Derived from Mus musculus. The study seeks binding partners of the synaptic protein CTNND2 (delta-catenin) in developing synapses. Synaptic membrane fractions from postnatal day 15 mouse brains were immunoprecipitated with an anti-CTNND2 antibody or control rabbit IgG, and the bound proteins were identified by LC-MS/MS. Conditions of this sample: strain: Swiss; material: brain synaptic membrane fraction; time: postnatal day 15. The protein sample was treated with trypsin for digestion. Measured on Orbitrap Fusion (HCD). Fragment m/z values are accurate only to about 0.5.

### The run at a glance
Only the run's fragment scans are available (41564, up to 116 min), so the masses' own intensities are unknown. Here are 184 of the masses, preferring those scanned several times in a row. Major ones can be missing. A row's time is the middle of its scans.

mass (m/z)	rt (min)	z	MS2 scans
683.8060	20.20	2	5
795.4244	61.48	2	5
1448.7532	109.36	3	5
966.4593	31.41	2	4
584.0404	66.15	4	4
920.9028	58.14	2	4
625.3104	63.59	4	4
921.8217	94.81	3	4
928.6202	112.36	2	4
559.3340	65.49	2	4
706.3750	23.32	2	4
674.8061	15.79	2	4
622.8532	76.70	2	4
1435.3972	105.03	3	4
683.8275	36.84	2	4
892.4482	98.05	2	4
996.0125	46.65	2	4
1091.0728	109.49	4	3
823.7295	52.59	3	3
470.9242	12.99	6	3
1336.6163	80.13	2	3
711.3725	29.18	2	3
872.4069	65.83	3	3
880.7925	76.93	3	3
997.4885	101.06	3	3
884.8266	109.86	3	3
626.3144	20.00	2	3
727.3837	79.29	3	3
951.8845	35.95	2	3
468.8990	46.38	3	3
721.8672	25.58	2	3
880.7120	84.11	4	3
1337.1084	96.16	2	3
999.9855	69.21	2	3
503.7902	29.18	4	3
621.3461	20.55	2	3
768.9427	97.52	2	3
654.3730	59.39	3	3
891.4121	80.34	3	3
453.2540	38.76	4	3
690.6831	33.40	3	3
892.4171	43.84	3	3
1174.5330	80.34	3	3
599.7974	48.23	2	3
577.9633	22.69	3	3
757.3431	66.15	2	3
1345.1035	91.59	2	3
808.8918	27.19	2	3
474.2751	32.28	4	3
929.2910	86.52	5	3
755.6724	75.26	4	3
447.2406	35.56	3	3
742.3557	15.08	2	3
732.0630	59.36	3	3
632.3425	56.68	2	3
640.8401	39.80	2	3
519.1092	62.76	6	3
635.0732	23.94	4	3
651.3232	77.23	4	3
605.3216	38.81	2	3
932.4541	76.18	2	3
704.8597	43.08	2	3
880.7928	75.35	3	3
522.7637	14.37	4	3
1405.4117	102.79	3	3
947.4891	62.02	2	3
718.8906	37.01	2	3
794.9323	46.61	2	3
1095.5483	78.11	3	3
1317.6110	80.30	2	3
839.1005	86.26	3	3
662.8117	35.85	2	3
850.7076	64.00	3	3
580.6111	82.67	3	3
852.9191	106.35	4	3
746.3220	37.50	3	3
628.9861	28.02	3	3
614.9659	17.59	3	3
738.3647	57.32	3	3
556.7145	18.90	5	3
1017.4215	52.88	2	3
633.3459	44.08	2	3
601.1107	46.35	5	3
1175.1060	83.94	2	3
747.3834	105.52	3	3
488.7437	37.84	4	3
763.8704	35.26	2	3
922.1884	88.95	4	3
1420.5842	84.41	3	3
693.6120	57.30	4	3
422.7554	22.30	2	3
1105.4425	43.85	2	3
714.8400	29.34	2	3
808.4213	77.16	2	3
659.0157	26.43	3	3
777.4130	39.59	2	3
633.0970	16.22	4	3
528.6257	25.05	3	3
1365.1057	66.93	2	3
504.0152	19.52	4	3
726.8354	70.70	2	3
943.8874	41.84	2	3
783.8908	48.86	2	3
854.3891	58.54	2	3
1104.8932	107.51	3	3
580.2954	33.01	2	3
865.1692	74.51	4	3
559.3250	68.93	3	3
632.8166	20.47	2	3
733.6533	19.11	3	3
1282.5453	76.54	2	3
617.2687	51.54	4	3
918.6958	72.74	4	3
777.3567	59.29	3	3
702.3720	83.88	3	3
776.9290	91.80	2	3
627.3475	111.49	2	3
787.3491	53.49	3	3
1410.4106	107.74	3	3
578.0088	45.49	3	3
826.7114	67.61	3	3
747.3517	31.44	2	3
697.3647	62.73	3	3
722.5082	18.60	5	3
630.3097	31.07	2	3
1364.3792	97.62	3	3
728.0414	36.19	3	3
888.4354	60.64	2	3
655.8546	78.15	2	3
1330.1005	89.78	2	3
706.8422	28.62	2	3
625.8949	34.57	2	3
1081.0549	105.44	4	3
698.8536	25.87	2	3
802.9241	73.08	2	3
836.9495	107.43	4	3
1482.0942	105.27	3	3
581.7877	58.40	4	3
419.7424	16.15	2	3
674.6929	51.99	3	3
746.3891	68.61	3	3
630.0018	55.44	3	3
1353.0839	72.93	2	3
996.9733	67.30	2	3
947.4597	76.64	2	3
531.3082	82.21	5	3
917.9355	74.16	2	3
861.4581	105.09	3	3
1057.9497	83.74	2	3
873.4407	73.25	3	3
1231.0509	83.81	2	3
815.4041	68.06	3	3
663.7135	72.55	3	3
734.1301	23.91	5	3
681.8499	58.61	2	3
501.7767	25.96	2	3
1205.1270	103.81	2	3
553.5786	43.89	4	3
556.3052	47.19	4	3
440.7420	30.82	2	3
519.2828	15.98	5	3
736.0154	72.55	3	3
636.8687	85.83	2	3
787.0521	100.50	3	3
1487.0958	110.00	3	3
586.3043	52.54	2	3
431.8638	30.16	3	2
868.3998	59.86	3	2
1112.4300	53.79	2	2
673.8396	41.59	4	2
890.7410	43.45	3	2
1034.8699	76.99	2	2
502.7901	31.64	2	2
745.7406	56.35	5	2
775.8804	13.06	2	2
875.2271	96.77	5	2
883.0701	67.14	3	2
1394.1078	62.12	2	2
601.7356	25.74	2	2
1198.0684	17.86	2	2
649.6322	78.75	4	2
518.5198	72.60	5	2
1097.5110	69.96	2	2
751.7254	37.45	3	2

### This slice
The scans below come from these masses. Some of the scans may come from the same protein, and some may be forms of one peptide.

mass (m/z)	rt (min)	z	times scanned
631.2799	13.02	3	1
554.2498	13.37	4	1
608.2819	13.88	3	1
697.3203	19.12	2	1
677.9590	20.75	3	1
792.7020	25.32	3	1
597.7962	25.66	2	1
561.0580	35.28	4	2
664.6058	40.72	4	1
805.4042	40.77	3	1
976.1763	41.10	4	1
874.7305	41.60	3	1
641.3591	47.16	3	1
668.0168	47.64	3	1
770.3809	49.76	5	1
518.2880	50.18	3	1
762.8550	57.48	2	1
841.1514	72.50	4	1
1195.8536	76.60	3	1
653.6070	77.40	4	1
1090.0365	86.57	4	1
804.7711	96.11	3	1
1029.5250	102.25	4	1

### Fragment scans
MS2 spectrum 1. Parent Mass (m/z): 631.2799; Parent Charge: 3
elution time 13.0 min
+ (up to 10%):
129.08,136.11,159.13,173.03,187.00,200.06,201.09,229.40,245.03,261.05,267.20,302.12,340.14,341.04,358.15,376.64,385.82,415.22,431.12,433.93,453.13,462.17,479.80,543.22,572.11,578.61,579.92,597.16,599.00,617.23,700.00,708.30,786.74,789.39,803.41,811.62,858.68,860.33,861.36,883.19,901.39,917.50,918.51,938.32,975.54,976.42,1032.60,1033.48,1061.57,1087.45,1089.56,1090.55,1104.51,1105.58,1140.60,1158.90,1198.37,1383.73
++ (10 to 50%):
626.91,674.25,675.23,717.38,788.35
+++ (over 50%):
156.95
What each peak is: {"358.15": "y4", "415.22": "y5 +G", "617.23": "y7 +SD", "674.25": "y8 +G", "803.41": "y9 +E", "860.33": "y10 +G", "975.54": "y11 +D", "543.22": "b5", "717.38": "b7 +SS", "788.35": "b8 +A", "917.50": "b9 +E", "1089.56": "b11 +DG", "129.08": "y1-H2O", "340.14": "y4-H2O", "861.36": "y10 iso1", "918.51": "b9 iso1", "976.42": "y11 iso1", "1090.55": "b11 iso1"}
Candidate peptides:
1. LRDSASSAEDGEGSDGPGGK 99%

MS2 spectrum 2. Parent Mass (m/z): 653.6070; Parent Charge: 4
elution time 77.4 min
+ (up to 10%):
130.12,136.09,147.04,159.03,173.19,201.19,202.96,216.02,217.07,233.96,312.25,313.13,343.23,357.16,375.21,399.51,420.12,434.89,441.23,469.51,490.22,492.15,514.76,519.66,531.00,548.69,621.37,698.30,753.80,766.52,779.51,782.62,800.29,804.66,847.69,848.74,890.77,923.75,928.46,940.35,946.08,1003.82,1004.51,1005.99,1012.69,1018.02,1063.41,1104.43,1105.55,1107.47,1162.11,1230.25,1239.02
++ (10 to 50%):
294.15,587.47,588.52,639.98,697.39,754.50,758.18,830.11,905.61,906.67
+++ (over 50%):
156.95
What each peak is: {"147.04": "y1 +K", "294.15": "y2 +F", "490.22": "y4 +PV", "587.47": "y5 +P", "1004.51": "y9", "639.98": "b11(2+)", "804.66": "b14(2+) +DLT", "905.61": "b16(2+) +SD", "130.12": "y1-NH3", "375.21": "y3-H2O", "697.39": "b12(2+) or y6-H2O", "588.52": "y5 iso1"}
Candidate peptides:
1. VPRVSLERLDLDLTSDSQPPVFK 99%

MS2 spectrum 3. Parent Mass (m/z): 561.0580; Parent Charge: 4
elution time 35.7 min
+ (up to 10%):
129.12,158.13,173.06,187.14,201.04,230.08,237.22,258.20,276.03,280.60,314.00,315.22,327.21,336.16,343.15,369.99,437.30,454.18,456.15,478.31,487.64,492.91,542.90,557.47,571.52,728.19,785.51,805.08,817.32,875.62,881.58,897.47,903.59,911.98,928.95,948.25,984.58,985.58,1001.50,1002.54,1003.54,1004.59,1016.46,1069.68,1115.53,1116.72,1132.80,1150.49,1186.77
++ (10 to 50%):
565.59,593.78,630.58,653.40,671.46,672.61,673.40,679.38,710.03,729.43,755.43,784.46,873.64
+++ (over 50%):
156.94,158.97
What each peak is: none made
Candidate peptides: unidentified

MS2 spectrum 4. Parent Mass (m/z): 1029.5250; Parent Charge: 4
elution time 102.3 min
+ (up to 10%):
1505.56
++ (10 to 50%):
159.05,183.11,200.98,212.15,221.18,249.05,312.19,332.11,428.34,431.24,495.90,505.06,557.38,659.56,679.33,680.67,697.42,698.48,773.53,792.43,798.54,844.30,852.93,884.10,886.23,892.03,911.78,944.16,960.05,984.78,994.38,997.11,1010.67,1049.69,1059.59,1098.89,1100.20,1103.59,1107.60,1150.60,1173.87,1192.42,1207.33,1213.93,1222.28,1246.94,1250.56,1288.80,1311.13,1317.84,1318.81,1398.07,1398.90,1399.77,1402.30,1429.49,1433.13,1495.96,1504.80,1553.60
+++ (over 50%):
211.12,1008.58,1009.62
What each peak is: none made
Candidate peptides: not identified

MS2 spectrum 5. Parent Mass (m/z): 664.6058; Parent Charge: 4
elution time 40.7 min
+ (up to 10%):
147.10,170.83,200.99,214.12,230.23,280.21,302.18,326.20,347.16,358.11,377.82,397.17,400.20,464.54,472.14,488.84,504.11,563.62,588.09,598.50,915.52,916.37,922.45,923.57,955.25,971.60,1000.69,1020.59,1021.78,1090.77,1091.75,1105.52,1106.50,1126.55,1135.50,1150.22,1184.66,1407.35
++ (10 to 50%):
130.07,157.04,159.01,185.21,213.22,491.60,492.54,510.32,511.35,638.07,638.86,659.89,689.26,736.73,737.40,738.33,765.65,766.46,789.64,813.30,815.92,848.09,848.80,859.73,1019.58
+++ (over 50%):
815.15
What each peak is: {"147.10": "y1 +K", "347.16": "y3 +LS", "598.50": "y6 +PGP", "922.45": "y9 +PRA", "1019.58": "y10 +P", "510.32": "y10(2+)", "1090.77": "y11 +A", "659.89": "y13(2+) +PM", "737.40": "y15(2+) +PG", "491.60": "y15(3+)", "765.65": "y16(2+) +G", "859.73": "y18(2+) +ST", "815.15": "y25(3+)", "848.09": "y26(3+) +V", "213.22": "b2 +IV", "1126.55": "b11", "130.07": "y1-NH3", "185.21": "a2", "916.37": "y19(2+) or b19(2+)", "1020.59": "y10 iso1", "1091.75": "y11 iso1"}
Candidate peptides:
1. IVAERPGTNSTGPGPMAPPRAPGPLSK 99%

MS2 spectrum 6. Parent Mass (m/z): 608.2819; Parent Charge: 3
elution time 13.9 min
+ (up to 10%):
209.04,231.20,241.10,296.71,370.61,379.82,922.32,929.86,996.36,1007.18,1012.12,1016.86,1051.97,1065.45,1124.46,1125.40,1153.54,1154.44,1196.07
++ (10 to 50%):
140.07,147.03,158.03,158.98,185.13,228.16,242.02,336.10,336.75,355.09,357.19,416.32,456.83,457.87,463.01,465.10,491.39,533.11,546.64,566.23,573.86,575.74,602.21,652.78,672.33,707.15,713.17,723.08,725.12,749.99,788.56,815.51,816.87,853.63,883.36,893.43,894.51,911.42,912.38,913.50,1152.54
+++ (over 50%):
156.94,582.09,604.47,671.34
What each peak is: {"416.32": "y4", "671.34": "y7 +PGT", "336.10": "y7(2+)", "379.82": "y8(2+) +S", "815.51": "y9 +G", "456.83": "y10(2+) +P", "911.42": "b9", "1065.45": "b11 +PG", "533.11": "b11(2+)", "1152.54": "b12 +S", "491.39": "y11-H2O(2+)", "893.43": "b9-H2O", "602.21": "p-H2O(3+)", "672.33": "y7 iso1", "894.51": "b9-H2O iso1", "1153.54": "b12 iso1"}
Candidate peptides:
1. SGERSGYSSPGSPGTPGSR 90%

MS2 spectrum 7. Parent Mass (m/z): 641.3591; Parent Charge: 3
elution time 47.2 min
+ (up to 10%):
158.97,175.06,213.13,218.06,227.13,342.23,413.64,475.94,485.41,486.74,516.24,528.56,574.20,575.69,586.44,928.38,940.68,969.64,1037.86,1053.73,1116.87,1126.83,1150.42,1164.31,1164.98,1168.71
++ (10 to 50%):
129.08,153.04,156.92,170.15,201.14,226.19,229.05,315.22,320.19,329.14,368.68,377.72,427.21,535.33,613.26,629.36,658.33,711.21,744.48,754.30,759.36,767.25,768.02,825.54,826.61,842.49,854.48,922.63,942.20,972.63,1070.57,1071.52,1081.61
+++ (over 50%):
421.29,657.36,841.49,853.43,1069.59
What each peak is: {"175.06": "y1 +R", "516.24": "y4 +KNV", "629.36": "y5 +L", "315.22": "y5(2+)", "744.48": "y6 +D", "841.49": "y7 +P", "421.29": "y7(2+)", "972.63": "y8 +M", "486.74": "y8(2+)", "1069.59": "y9 +P", "535.33": "y9(2+)", "1168.71": "y10 +V", "485.41": "b4", "586.44": "b5 +T", "657.36": "b6 +A", "754.30": "b7 +P", "377.72": "b7(2+)", "853.43": "b8 +V", "427.21": "b8(2+)", "475.94": "b9(2+) +P", "1081.61": "b10 +M", "226.19": "b2-H2O", "329.14": "b6(2+) or a3", "658.33": "b6 iso1", "842.49": "y7 iso1", "854.48": "b8 iso1", "1070.57": "y9 iso1"}
Candidate peptides:
1. SRLQTAPVPMPDLKNVR 99%

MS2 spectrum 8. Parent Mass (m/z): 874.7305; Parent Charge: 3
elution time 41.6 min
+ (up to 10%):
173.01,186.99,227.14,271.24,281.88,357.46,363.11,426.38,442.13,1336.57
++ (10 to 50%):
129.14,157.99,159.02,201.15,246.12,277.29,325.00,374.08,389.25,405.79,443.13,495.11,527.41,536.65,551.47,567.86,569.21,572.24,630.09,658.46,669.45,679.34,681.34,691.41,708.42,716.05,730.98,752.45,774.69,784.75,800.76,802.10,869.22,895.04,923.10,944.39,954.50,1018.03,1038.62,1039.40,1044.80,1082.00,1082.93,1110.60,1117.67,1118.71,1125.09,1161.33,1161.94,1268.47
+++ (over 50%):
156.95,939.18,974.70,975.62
What each peak is: {"246.12": "y2 +VK", "800.76": "y15(2+)", "895.04": "y17(2+) +ST", "1038.62": "y20(2+) +EAS", "1082.00": "y21(2+) +S", "1117.67": "y22(2+) +A", "1161.33": "y23(2+) +S", "774.69": "y23(3+)", "186.99": "b2 +AD", "389.25": "b4 +DS", "1336.57": "b14", "939.18": "b19(2+)", "129.14": "y1-H2O", "442.13": "b5-H2O", "708.42": "y13(2+) or b15-H2O(2+)"}
Candidate peptides:
1. ADDSASEASSTGQEPCPRSNAMLAVK 99%

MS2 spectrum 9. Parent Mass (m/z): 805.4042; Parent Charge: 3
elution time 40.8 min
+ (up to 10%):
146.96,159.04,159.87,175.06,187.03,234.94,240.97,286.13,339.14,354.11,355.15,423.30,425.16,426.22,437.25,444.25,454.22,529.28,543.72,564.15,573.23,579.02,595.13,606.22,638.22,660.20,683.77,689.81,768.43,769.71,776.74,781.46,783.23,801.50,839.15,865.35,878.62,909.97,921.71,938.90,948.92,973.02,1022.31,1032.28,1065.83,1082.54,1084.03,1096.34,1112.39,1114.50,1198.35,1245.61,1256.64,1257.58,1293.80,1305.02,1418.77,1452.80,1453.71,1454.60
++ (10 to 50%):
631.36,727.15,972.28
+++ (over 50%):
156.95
What each peak is: {"146.96": "y1 +K", "631.36": "y6", "768.43": "y7 +H", "1256.64": "y12", "1452.80": "y14 +PV", "727.15": "y14(2+)", "972.28": "y19(2+)", "1114.50": "y22(2+) +VSV", "187.03": "b2 +SV", "286.13": "b3 +V", "573.23": "b6 +SVT", "660.20": "b7 +S", "1084.03": "b22(2+)", "355.15": "b4-H2O", "454.22": "b5-H2O", "159.04": "a2", "1257.58": "y12 iso1", "1453.71": "y14 iso1"}
Candidate peptides:
1. SVVSVTSSSQPVTCNVAHPATNTK 99%

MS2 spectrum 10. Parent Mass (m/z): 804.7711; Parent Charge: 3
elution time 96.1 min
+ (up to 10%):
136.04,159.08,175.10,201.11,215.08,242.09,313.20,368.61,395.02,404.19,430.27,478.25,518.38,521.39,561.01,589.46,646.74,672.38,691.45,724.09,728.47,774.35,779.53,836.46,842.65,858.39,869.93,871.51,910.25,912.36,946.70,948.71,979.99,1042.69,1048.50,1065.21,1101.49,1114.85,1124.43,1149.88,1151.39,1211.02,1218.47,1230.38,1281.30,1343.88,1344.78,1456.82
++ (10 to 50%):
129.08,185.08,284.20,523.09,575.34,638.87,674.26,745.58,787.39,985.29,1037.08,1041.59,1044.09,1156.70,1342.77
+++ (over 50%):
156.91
What each peak is: {"404.19": "y4", "1041.59": "y10", "521.39": "y10(2+)", "1156.70": "y11 +D", "1342.77": "y12 +W", "728.47": "y13(2+) +I", "1065.21": "y20(2+)", "1114.85": "y21(2+) +V", "1149.88": "y22(2+) +A", "185.08": "b2 +IA", "284.20": "b3 +V", "858.39": "b9", "948.71": "b18(2+)", "129.08": "y1-H2O", "201.11": "y2-NH3", "156.91": "a2", "313.20": "a4", "159.08": "imm W", "1042.69": "y10 iso1", "1343.88": "y12 iso1"}
Candidate peptides:
1. IAVGSDSDLVIWDPDALKIVSAK 99%

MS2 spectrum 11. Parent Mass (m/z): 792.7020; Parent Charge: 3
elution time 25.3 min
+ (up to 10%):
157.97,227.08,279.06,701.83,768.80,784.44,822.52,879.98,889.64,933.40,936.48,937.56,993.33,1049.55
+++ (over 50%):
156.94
What each peak is: {"879.98": "y16(2+)", "936.48": "y17(2+) +L", "279.06": "b2 +YD"}
Candidate peptides:
1. YDLILDEQGEDSKSSHSHTSK 90%

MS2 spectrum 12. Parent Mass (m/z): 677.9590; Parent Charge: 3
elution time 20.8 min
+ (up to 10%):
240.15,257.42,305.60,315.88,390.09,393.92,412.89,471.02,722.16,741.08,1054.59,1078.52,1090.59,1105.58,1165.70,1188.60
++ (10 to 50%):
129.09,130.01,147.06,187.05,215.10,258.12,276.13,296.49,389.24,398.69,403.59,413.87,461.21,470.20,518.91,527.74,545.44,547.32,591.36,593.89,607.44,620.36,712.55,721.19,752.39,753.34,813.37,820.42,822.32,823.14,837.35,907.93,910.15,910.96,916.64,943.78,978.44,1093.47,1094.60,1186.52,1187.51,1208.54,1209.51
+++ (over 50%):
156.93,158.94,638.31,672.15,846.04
What each peak is: {"147.06": "y1 +K", "276.13": "y2 +E", "389.24": "y3 +L", "591.36": "y5 +SD", "820.42": "y7 +ND", "461.21": "y8(2+) +T", "978.44": "y9 +G", "1093.47": "y10 +D", "1208.54": "y11 +D", "916.64": "y16(2+)", "258.12": "b3 +EAG", "638.31": "b6 +RSH", "412.89": "b7(2+) +W", "470.20": "b8(2+) +D", "1054.59": "b9 +D", "527.74": "b9(2+)", "721.19": "b13(2+)", "822.32": "b15(2+) +SD", "129.09": "y1-H2O", "240.15": "b3-H2O", "620.36": "b6-H2O", "518.91": "b9-H2O(2+)", "813.37": "b15-H2O(2+)", "547.32": "y10(2+) or b10-H2O(2+)", "672.15": "p-H2O(3+)", "158.94": "imm W", "1094.60": "y10 iso1", "1209.51": "y11 iso1"}
Candidate peptides:
1. EAGRSHWDDGTNDSDLEK 99%

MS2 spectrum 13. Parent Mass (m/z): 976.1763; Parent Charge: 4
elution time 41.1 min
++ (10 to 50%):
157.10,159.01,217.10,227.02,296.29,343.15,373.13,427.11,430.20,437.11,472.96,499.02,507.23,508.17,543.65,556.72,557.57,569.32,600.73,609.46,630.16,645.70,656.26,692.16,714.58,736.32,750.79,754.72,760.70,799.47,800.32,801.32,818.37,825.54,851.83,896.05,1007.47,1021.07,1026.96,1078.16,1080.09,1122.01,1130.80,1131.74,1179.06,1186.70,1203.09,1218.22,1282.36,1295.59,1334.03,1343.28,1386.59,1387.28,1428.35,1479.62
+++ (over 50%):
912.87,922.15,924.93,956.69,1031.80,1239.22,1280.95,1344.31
What each peak is: {"373.13": "y3 +PEK", "736.32": "y6 +DFT", "1295.59": "y11", "956.69": "y17(2+)", "1021.07": "y18(2+) +E", "1122.01": "y20(2+) +DS", "1186.70": "y21(2+) +E", "1343.28": "y24(2+) +PSE", "896.05": "y24(3+)", "1386.59": "y25(2+) +S", "924.93": "y25(3+)", "1479.62": "y27(2+) +SV", "630.16": "b6", "437.11": "b8(2+) +DQ", "472.96": "b9(2+) +A", "609.46": "b12(2+) +SVS", "1131.74": "b22(2+)", "1334.03": "y24-H2O(2+)", "912.87": "y16(2+) or b26(3+)"}
Candidate peptides:
1. RASSDLDQASVSPSEEDSESPSESEKTSDQDFTPEK 90%

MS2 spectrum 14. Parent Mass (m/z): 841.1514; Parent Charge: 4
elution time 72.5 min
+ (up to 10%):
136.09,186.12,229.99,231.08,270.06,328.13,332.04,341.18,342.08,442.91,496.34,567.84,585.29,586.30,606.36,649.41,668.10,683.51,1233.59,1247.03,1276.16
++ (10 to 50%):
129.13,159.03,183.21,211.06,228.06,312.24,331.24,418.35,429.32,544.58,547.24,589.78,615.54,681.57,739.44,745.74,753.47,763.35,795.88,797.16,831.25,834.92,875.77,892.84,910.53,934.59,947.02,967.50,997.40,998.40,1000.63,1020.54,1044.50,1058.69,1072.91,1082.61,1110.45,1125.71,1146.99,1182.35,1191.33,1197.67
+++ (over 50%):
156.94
What each peak is: {"331.24": "y3 +PSK", "418.35": "y4 +S", "547.24": "y5 +E", "763.35": "y7 +SE", "910.53": "y8 +F", "997.40": "y9 +S", "1110.45": "y10 +L", "1197.67": "y11 +S", "589.78": "b9(2+)", "753.47": "b12(2+) +PMV", "797.16": "b13(2+) +S", "967.50": "b16(2+) +PED", "1125.71": "b19(2+) +TQS", "1182.35": "b20(2+) +L", "129.13": "y1-H2O", "159.03": "imm W", "998.40": "y9 iso1"}
Candidate peptides:
1. EQQLHKDLWPMVSPEDTQSLSFSEESPSK as its M+2 isotope 90%

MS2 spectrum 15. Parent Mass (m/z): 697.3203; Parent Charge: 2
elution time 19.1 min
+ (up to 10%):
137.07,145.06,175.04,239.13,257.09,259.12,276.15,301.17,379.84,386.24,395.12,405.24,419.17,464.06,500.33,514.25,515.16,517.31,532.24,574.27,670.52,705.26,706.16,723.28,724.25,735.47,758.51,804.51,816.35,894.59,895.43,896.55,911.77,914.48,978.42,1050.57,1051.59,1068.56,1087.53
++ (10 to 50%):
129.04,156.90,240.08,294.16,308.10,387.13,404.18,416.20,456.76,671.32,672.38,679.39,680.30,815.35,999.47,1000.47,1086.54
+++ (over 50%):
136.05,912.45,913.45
Compared with scan 6, this peptide measures about 429.20 Da lighter. Recurring here: that scan's y4, y7, y8(2+), y9 and y10(2+). Moved by the same mass: that scan's b12 to 723.28 (b8 here).
What each peak is: {"175.04": "y1 +R", "416.20": "y4 +PGS", "517.31": "y5 +T", "574.27": "y6 +G", "671.32": "y7 +P", "758.51": "y8 +S", "379.84": "y8(2+)", "815.35": "y9 +G", "912.45": "y10 +P", "456.76": "y10(2+)", "999.47": "y11 +S", "1086.54": "y12 +S", "145.06": "b2 +SG", "308.10": "b3 +Y", "395.12": "b4 +S", "723.28": "b8", "978.42": "b11 +PGT", "301.17": "y3-H2O", "1068.56": "y12-H2O", "464.06": "b5-H2O", "705.26": "b8-H2O", "136.05": "imm Y", "672.38": "y7 iso1", "706.16": "b8-H2O iso1", "724.25": "b8 iso1", "816.35": "y9 iso1", "913.45": "y10 iso1", "1000.47": "y11 iso1", "1087.53": "y12 iso1"}
Candidate peptides:
1. SGYSSPGSPGTPGSR 99%

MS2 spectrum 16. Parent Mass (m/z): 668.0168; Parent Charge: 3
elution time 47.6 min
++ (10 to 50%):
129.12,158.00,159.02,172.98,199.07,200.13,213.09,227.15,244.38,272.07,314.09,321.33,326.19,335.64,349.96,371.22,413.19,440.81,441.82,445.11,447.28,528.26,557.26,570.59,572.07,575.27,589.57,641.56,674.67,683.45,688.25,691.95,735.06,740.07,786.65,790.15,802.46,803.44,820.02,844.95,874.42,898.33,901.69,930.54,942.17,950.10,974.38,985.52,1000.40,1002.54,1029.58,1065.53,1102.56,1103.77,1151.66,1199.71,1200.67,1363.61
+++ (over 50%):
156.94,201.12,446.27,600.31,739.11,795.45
What each peak is: {"335.64": "y8(3+)", "1363.61": "y11 +DED", "739.11": "y12(2+) +I", "795.45": "y13(2+) +L", "844.95": "y14(2+) +V", "901.69": "y15(2+) +L", "201.12": "b2 +AE", "314.09": "b3 +L", "413.19": "b4 +V", "557.26": "b10(2+)", "129.12": "y1-H2O", "528.26": "y4-NH3", "1102.56": "y9-NH3", "172.98": "a2"}
Candidate peptides:
1. AELVLIDEDDEKSLREK 90%
2. TEKGLSSVPEVAEVEPTTK as its M+1 isotope 5%
Different peptides fit this precursor.

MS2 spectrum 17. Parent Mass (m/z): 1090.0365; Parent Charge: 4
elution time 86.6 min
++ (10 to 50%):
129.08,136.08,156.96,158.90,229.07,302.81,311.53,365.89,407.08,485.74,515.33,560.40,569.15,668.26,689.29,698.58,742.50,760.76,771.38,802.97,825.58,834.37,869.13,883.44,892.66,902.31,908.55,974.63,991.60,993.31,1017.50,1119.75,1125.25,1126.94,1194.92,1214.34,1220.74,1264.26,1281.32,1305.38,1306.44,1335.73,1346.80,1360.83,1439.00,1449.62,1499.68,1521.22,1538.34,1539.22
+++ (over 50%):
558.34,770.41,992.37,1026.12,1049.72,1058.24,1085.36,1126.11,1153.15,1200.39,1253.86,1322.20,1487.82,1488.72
What each peak is: {"558.34": "y4", "770.41": "y6 +PD", "883.44": "y7 +L", "1322.20": "y23(2+)", "1439.00": "y25(2+) +YA", "1487.82": "y26(2+) +P", "992.37": "y26(3+)", "1538.34": "y27(2+) +T", "1049.72": "y28(3+) +A", "1126.11": "y30(3+) +TQ", "1539.22": "b28(2+)", "129.08": "y1-H2O", "136.08": "imm Y", "158.90": "imm W", "771.38": "y6 iso1"}
Candidate peptides:
1. TTYNSSSQITQATPYATTQ(+0.98)ILHSNSIHELAVDLPDPQWK 45%
2. TTYNSSSQITQATPYATTQILHSN(+0.98)SIHELAVDLPDPQWK 30%
3. something else 25%
The fragments leave the site open.

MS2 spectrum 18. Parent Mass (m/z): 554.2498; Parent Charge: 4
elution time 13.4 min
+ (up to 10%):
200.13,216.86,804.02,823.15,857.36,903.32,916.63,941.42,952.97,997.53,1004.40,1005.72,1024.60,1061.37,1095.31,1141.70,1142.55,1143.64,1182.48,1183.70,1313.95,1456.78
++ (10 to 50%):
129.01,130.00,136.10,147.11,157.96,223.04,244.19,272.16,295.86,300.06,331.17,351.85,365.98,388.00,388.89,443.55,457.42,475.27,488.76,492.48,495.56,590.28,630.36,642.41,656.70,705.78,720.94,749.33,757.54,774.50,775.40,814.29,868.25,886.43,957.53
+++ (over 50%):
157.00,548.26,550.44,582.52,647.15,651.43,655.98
What each peak is: {"147.11": "y1 +K", "244.19": "y2 +P", "331.17": "y3 +S", "475.27": "y5 +GS", "774.50": "y8 +GQN", "388.00": "y8(2+)", "903.32": "y9 +E", "300.06": "b2 +WL", "1024.60": "b9", "1095.31": "b10 +A", "548.26": "b10(2+)", "365.98": "b10(3+)", "1182.48": "b11 +S", "655.98": "b12(2+) +E", "720.94": "b13(2+) +E", "749.33": "b14(2+) +G", "129.01": "y1-H2O", "886.43": "y9-NH3", "1005.72": "y20-H2O(2+)", "272.16": "a2"}
Candidate peptides:
1. WLHSGRGDDASEEGQNGSSPK 99%

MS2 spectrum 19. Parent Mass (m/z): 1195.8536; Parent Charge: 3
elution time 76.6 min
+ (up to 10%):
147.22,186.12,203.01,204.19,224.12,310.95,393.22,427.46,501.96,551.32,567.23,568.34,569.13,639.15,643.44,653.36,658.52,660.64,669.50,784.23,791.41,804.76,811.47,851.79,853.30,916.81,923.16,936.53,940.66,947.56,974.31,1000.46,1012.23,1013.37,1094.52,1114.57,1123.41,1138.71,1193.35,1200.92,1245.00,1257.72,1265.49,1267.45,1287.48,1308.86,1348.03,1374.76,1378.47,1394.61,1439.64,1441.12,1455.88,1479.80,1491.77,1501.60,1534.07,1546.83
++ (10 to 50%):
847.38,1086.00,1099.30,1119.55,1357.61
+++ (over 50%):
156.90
What each peak is: none made
Candidate peptides: unknown

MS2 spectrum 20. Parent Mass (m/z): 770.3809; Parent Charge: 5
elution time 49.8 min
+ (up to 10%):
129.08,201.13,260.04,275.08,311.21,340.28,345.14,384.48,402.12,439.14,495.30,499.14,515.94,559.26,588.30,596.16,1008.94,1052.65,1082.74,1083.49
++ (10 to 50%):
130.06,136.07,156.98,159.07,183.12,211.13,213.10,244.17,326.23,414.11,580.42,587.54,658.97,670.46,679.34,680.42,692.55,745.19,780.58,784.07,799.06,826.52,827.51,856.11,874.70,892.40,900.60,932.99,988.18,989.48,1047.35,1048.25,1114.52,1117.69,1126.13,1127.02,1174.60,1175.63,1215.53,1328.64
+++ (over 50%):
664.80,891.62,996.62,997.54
What each peak is: {"402.12": "y3 +RAR", "679.34": "y5 +YN", "340.28": "y5(2+)", "891.62": "y7 +VI", "1117.69": "y9 +EP", "670.46": "b10(2+)", "1114.52": "b18(2+)", "499.14": "y4-NH3", "900.60": "y15-H2O(2+)", "1174.60": "a9", "136.07": "imm Y", "680.42": "y5 iso1"}
Candidate peptides:
1. YLDYMQKIFHDLDMLTTVQEENEPVIYNRAR as its M+3 isotope 90%

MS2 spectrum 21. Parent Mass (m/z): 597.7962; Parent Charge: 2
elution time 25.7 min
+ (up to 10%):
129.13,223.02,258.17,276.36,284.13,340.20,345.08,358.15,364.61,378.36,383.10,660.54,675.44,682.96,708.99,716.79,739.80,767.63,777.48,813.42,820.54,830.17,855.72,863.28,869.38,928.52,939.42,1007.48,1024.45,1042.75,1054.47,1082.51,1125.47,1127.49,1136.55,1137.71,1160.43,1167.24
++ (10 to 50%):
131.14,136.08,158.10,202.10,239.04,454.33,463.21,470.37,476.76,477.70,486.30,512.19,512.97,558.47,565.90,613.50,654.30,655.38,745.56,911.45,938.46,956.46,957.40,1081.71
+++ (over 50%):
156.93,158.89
What each peak is: none made
Candidate peptides: no confident match

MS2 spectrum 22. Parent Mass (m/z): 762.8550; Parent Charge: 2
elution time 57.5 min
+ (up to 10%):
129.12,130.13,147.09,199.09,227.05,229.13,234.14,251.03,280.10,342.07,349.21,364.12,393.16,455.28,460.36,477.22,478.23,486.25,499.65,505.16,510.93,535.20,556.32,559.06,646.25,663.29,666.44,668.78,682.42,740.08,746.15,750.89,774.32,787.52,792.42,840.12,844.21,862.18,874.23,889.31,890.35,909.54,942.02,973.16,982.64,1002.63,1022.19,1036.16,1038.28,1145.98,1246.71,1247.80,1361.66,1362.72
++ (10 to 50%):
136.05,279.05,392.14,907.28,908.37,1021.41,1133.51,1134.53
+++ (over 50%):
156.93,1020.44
What each peak is: {"147.09": "y1 +K", "234.14": "y2 +S", "349.21": "y3 +D", "478.23": "y4 +E", "535.20": "y5 +G", "663.29": "y6 +Q", "792.42": "y7 +E", "907.28": "y8 +D", "1020.44": "y9 +L", "1133.51": "y10 +I", "1246.71": "y11 +L", "1361.66": "y12 +D", "279.05": "b2 +YD", "392.14": "b3 +L", "505.16": "b4 +I", "129.12": "y1-H2O", "646.25": "y6-NH3", "774.32": "y7-H2O", "889.31": "y8-H2O", "251.03": "a2", "364.12": "a3", "477.22": "a4", "393.16": "b3 iso1", "908.37": "y8 iso1", "1021.41": "y9 iso1", "1134.53": "y10 iso1", "1247.80": "y11 iso1", "1362.72": "y12 iso1"}
Candidate peptides:
1. YDLILDEQGEDSK 99%

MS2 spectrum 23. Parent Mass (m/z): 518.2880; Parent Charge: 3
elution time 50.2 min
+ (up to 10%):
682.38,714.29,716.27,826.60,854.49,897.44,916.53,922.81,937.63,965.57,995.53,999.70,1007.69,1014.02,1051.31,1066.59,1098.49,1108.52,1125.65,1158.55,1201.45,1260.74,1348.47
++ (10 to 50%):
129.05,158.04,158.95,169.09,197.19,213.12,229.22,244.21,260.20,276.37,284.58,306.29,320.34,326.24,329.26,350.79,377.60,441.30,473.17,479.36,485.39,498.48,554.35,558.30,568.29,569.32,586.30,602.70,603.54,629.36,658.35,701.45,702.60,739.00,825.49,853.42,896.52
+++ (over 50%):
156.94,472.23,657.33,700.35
Compared with scan 7, this peptide measures about 369.21 Da lighter. Shared peaks include that scan's b4, b5, b6, b7(2+) and b8. Moved by the same mass, divided by the ion's charge: scan 7's y5 to 260.20 (y2 here), y7 to 472.23 (y4 here), y9 to 700.35 (y6 here), y9(2+) to 350.79 (y6(2+) here).
What each peak is: {"260.20": "y2 +LK", "472.23": "y4 +PD", "700.35": "y6 +PM", "350.79": "y6(2+)", "896.52": "y8 +PV", "244.21": "b2 +SR", "485.39": "b4 +LQ", "586.30": "b5 +T", "657.33": "b6 +A", "377.60": "b7(2+) +P", "853.42": "b8 +V", "129.05": "y1-H2O", "682.38": "y6-H2O", "568.29": "b5-H2O", "558.30": "a5", "629.36": "a6", "329.26": "a3 or b6(2+)", "473.17": "y4 iso1", "658.35": "b6 iso1", "701.45": "y6 iso1", "854.49": "b8 iso1", "897.44": "y8 iso1"}
Candidate peptides:
1. SRLQTAPVPMPDLK 99%

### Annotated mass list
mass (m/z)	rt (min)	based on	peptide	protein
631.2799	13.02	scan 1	LRDSASSAEDGEGSDGPGGK	Samd14
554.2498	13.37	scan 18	WLHSGRGDDASEEGQNGSSPK	Add1
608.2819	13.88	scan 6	SGERSGYSSPGSPGTPGSR	Mapt
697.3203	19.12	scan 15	SGYSSPGSPGTPGSR	Mapt
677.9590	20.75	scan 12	EAGRSHWDDGTNDSDLEK	Map1a
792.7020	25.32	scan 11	YDLILDEQGEDSKSSHSHTSK	Ppil4
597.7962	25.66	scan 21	unknown	-
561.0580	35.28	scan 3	unknown	-
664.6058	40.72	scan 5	IVAERPGTNSTGPGPMAPPRAPGPLSK	Trim28
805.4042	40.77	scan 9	SVVSVTSSSQPVTCNVAHPATNTK	-
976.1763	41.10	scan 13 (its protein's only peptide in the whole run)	RASSDLDQASVSPSEEDSESPSESEKTSDQDFTPEK	Hdgfl2 (rests on one peptide)
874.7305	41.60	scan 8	ADDSASEASSTGQEPCPRSNAMLAVK	Klhdc4
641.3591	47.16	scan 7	SRLQTAPVPMPDLKNVR	Mapt
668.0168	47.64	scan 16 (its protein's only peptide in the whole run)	AELVLIDEDDEKSLREK	Pakap (rests on one peptide)
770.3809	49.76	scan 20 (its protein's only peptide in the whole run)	YLDYMQKIFHDLDMLTTVQEENEPVIYNRAR as its M+3 isotope	Lactb (rests on one peptide)
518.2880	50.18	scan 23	SRLQTAPVPMPDLK	Mapt
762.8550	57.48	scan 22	YDLILDEQGEDSK	Ppil4
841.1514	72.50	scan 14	EQQLHKDLWPMVSPEDTQSLSFSEESPSK as its M+2 isotope	Map1a
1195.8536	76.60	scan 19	unknown	-
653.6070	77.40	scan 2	VPRVSLERLDLDLTSDSQPPVFK	Trim28
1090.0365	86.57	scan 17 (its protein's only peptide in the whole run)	TTYNSSSQITQATPYATTQ(+0.98)ILHSNSIHELAVDLPDPQWK (only a guess)	Robo2, if the peptide is right (rests on one peptide)
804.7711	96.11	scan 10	IAVGSDSDLVIWDPDALKIVSAK	Dpysl3
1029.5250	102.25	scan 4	unknown	-

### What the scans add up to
- Scans 2 and 5: 2 peptides of Transcription intermediary factor 1-beta (Trim28, Q62318). These scans cover residues 409-435 and 485-507 of its 834 residues.
- Scans 6, 7, 15 and 23: 4 peptides of Microtubule-associated protein tau (Mapt, P10637). These scans cover residues 483-501 and 533-549 of its 733 residues.
- Scans 11 and 22: 2 peptides of Peptidyl-prolyl cis-trans isomerase-like 4 (Ppil4, Q9CXG3). These scans cover residues 363-383 of its 492 residues.
- Scans 12 and 14: 2 peptides of Microtubule-associated protein 1A (Map1a, Q9QYR6). These scans cover residues 1165-1193 and 2069-2086 of its 2776 residues.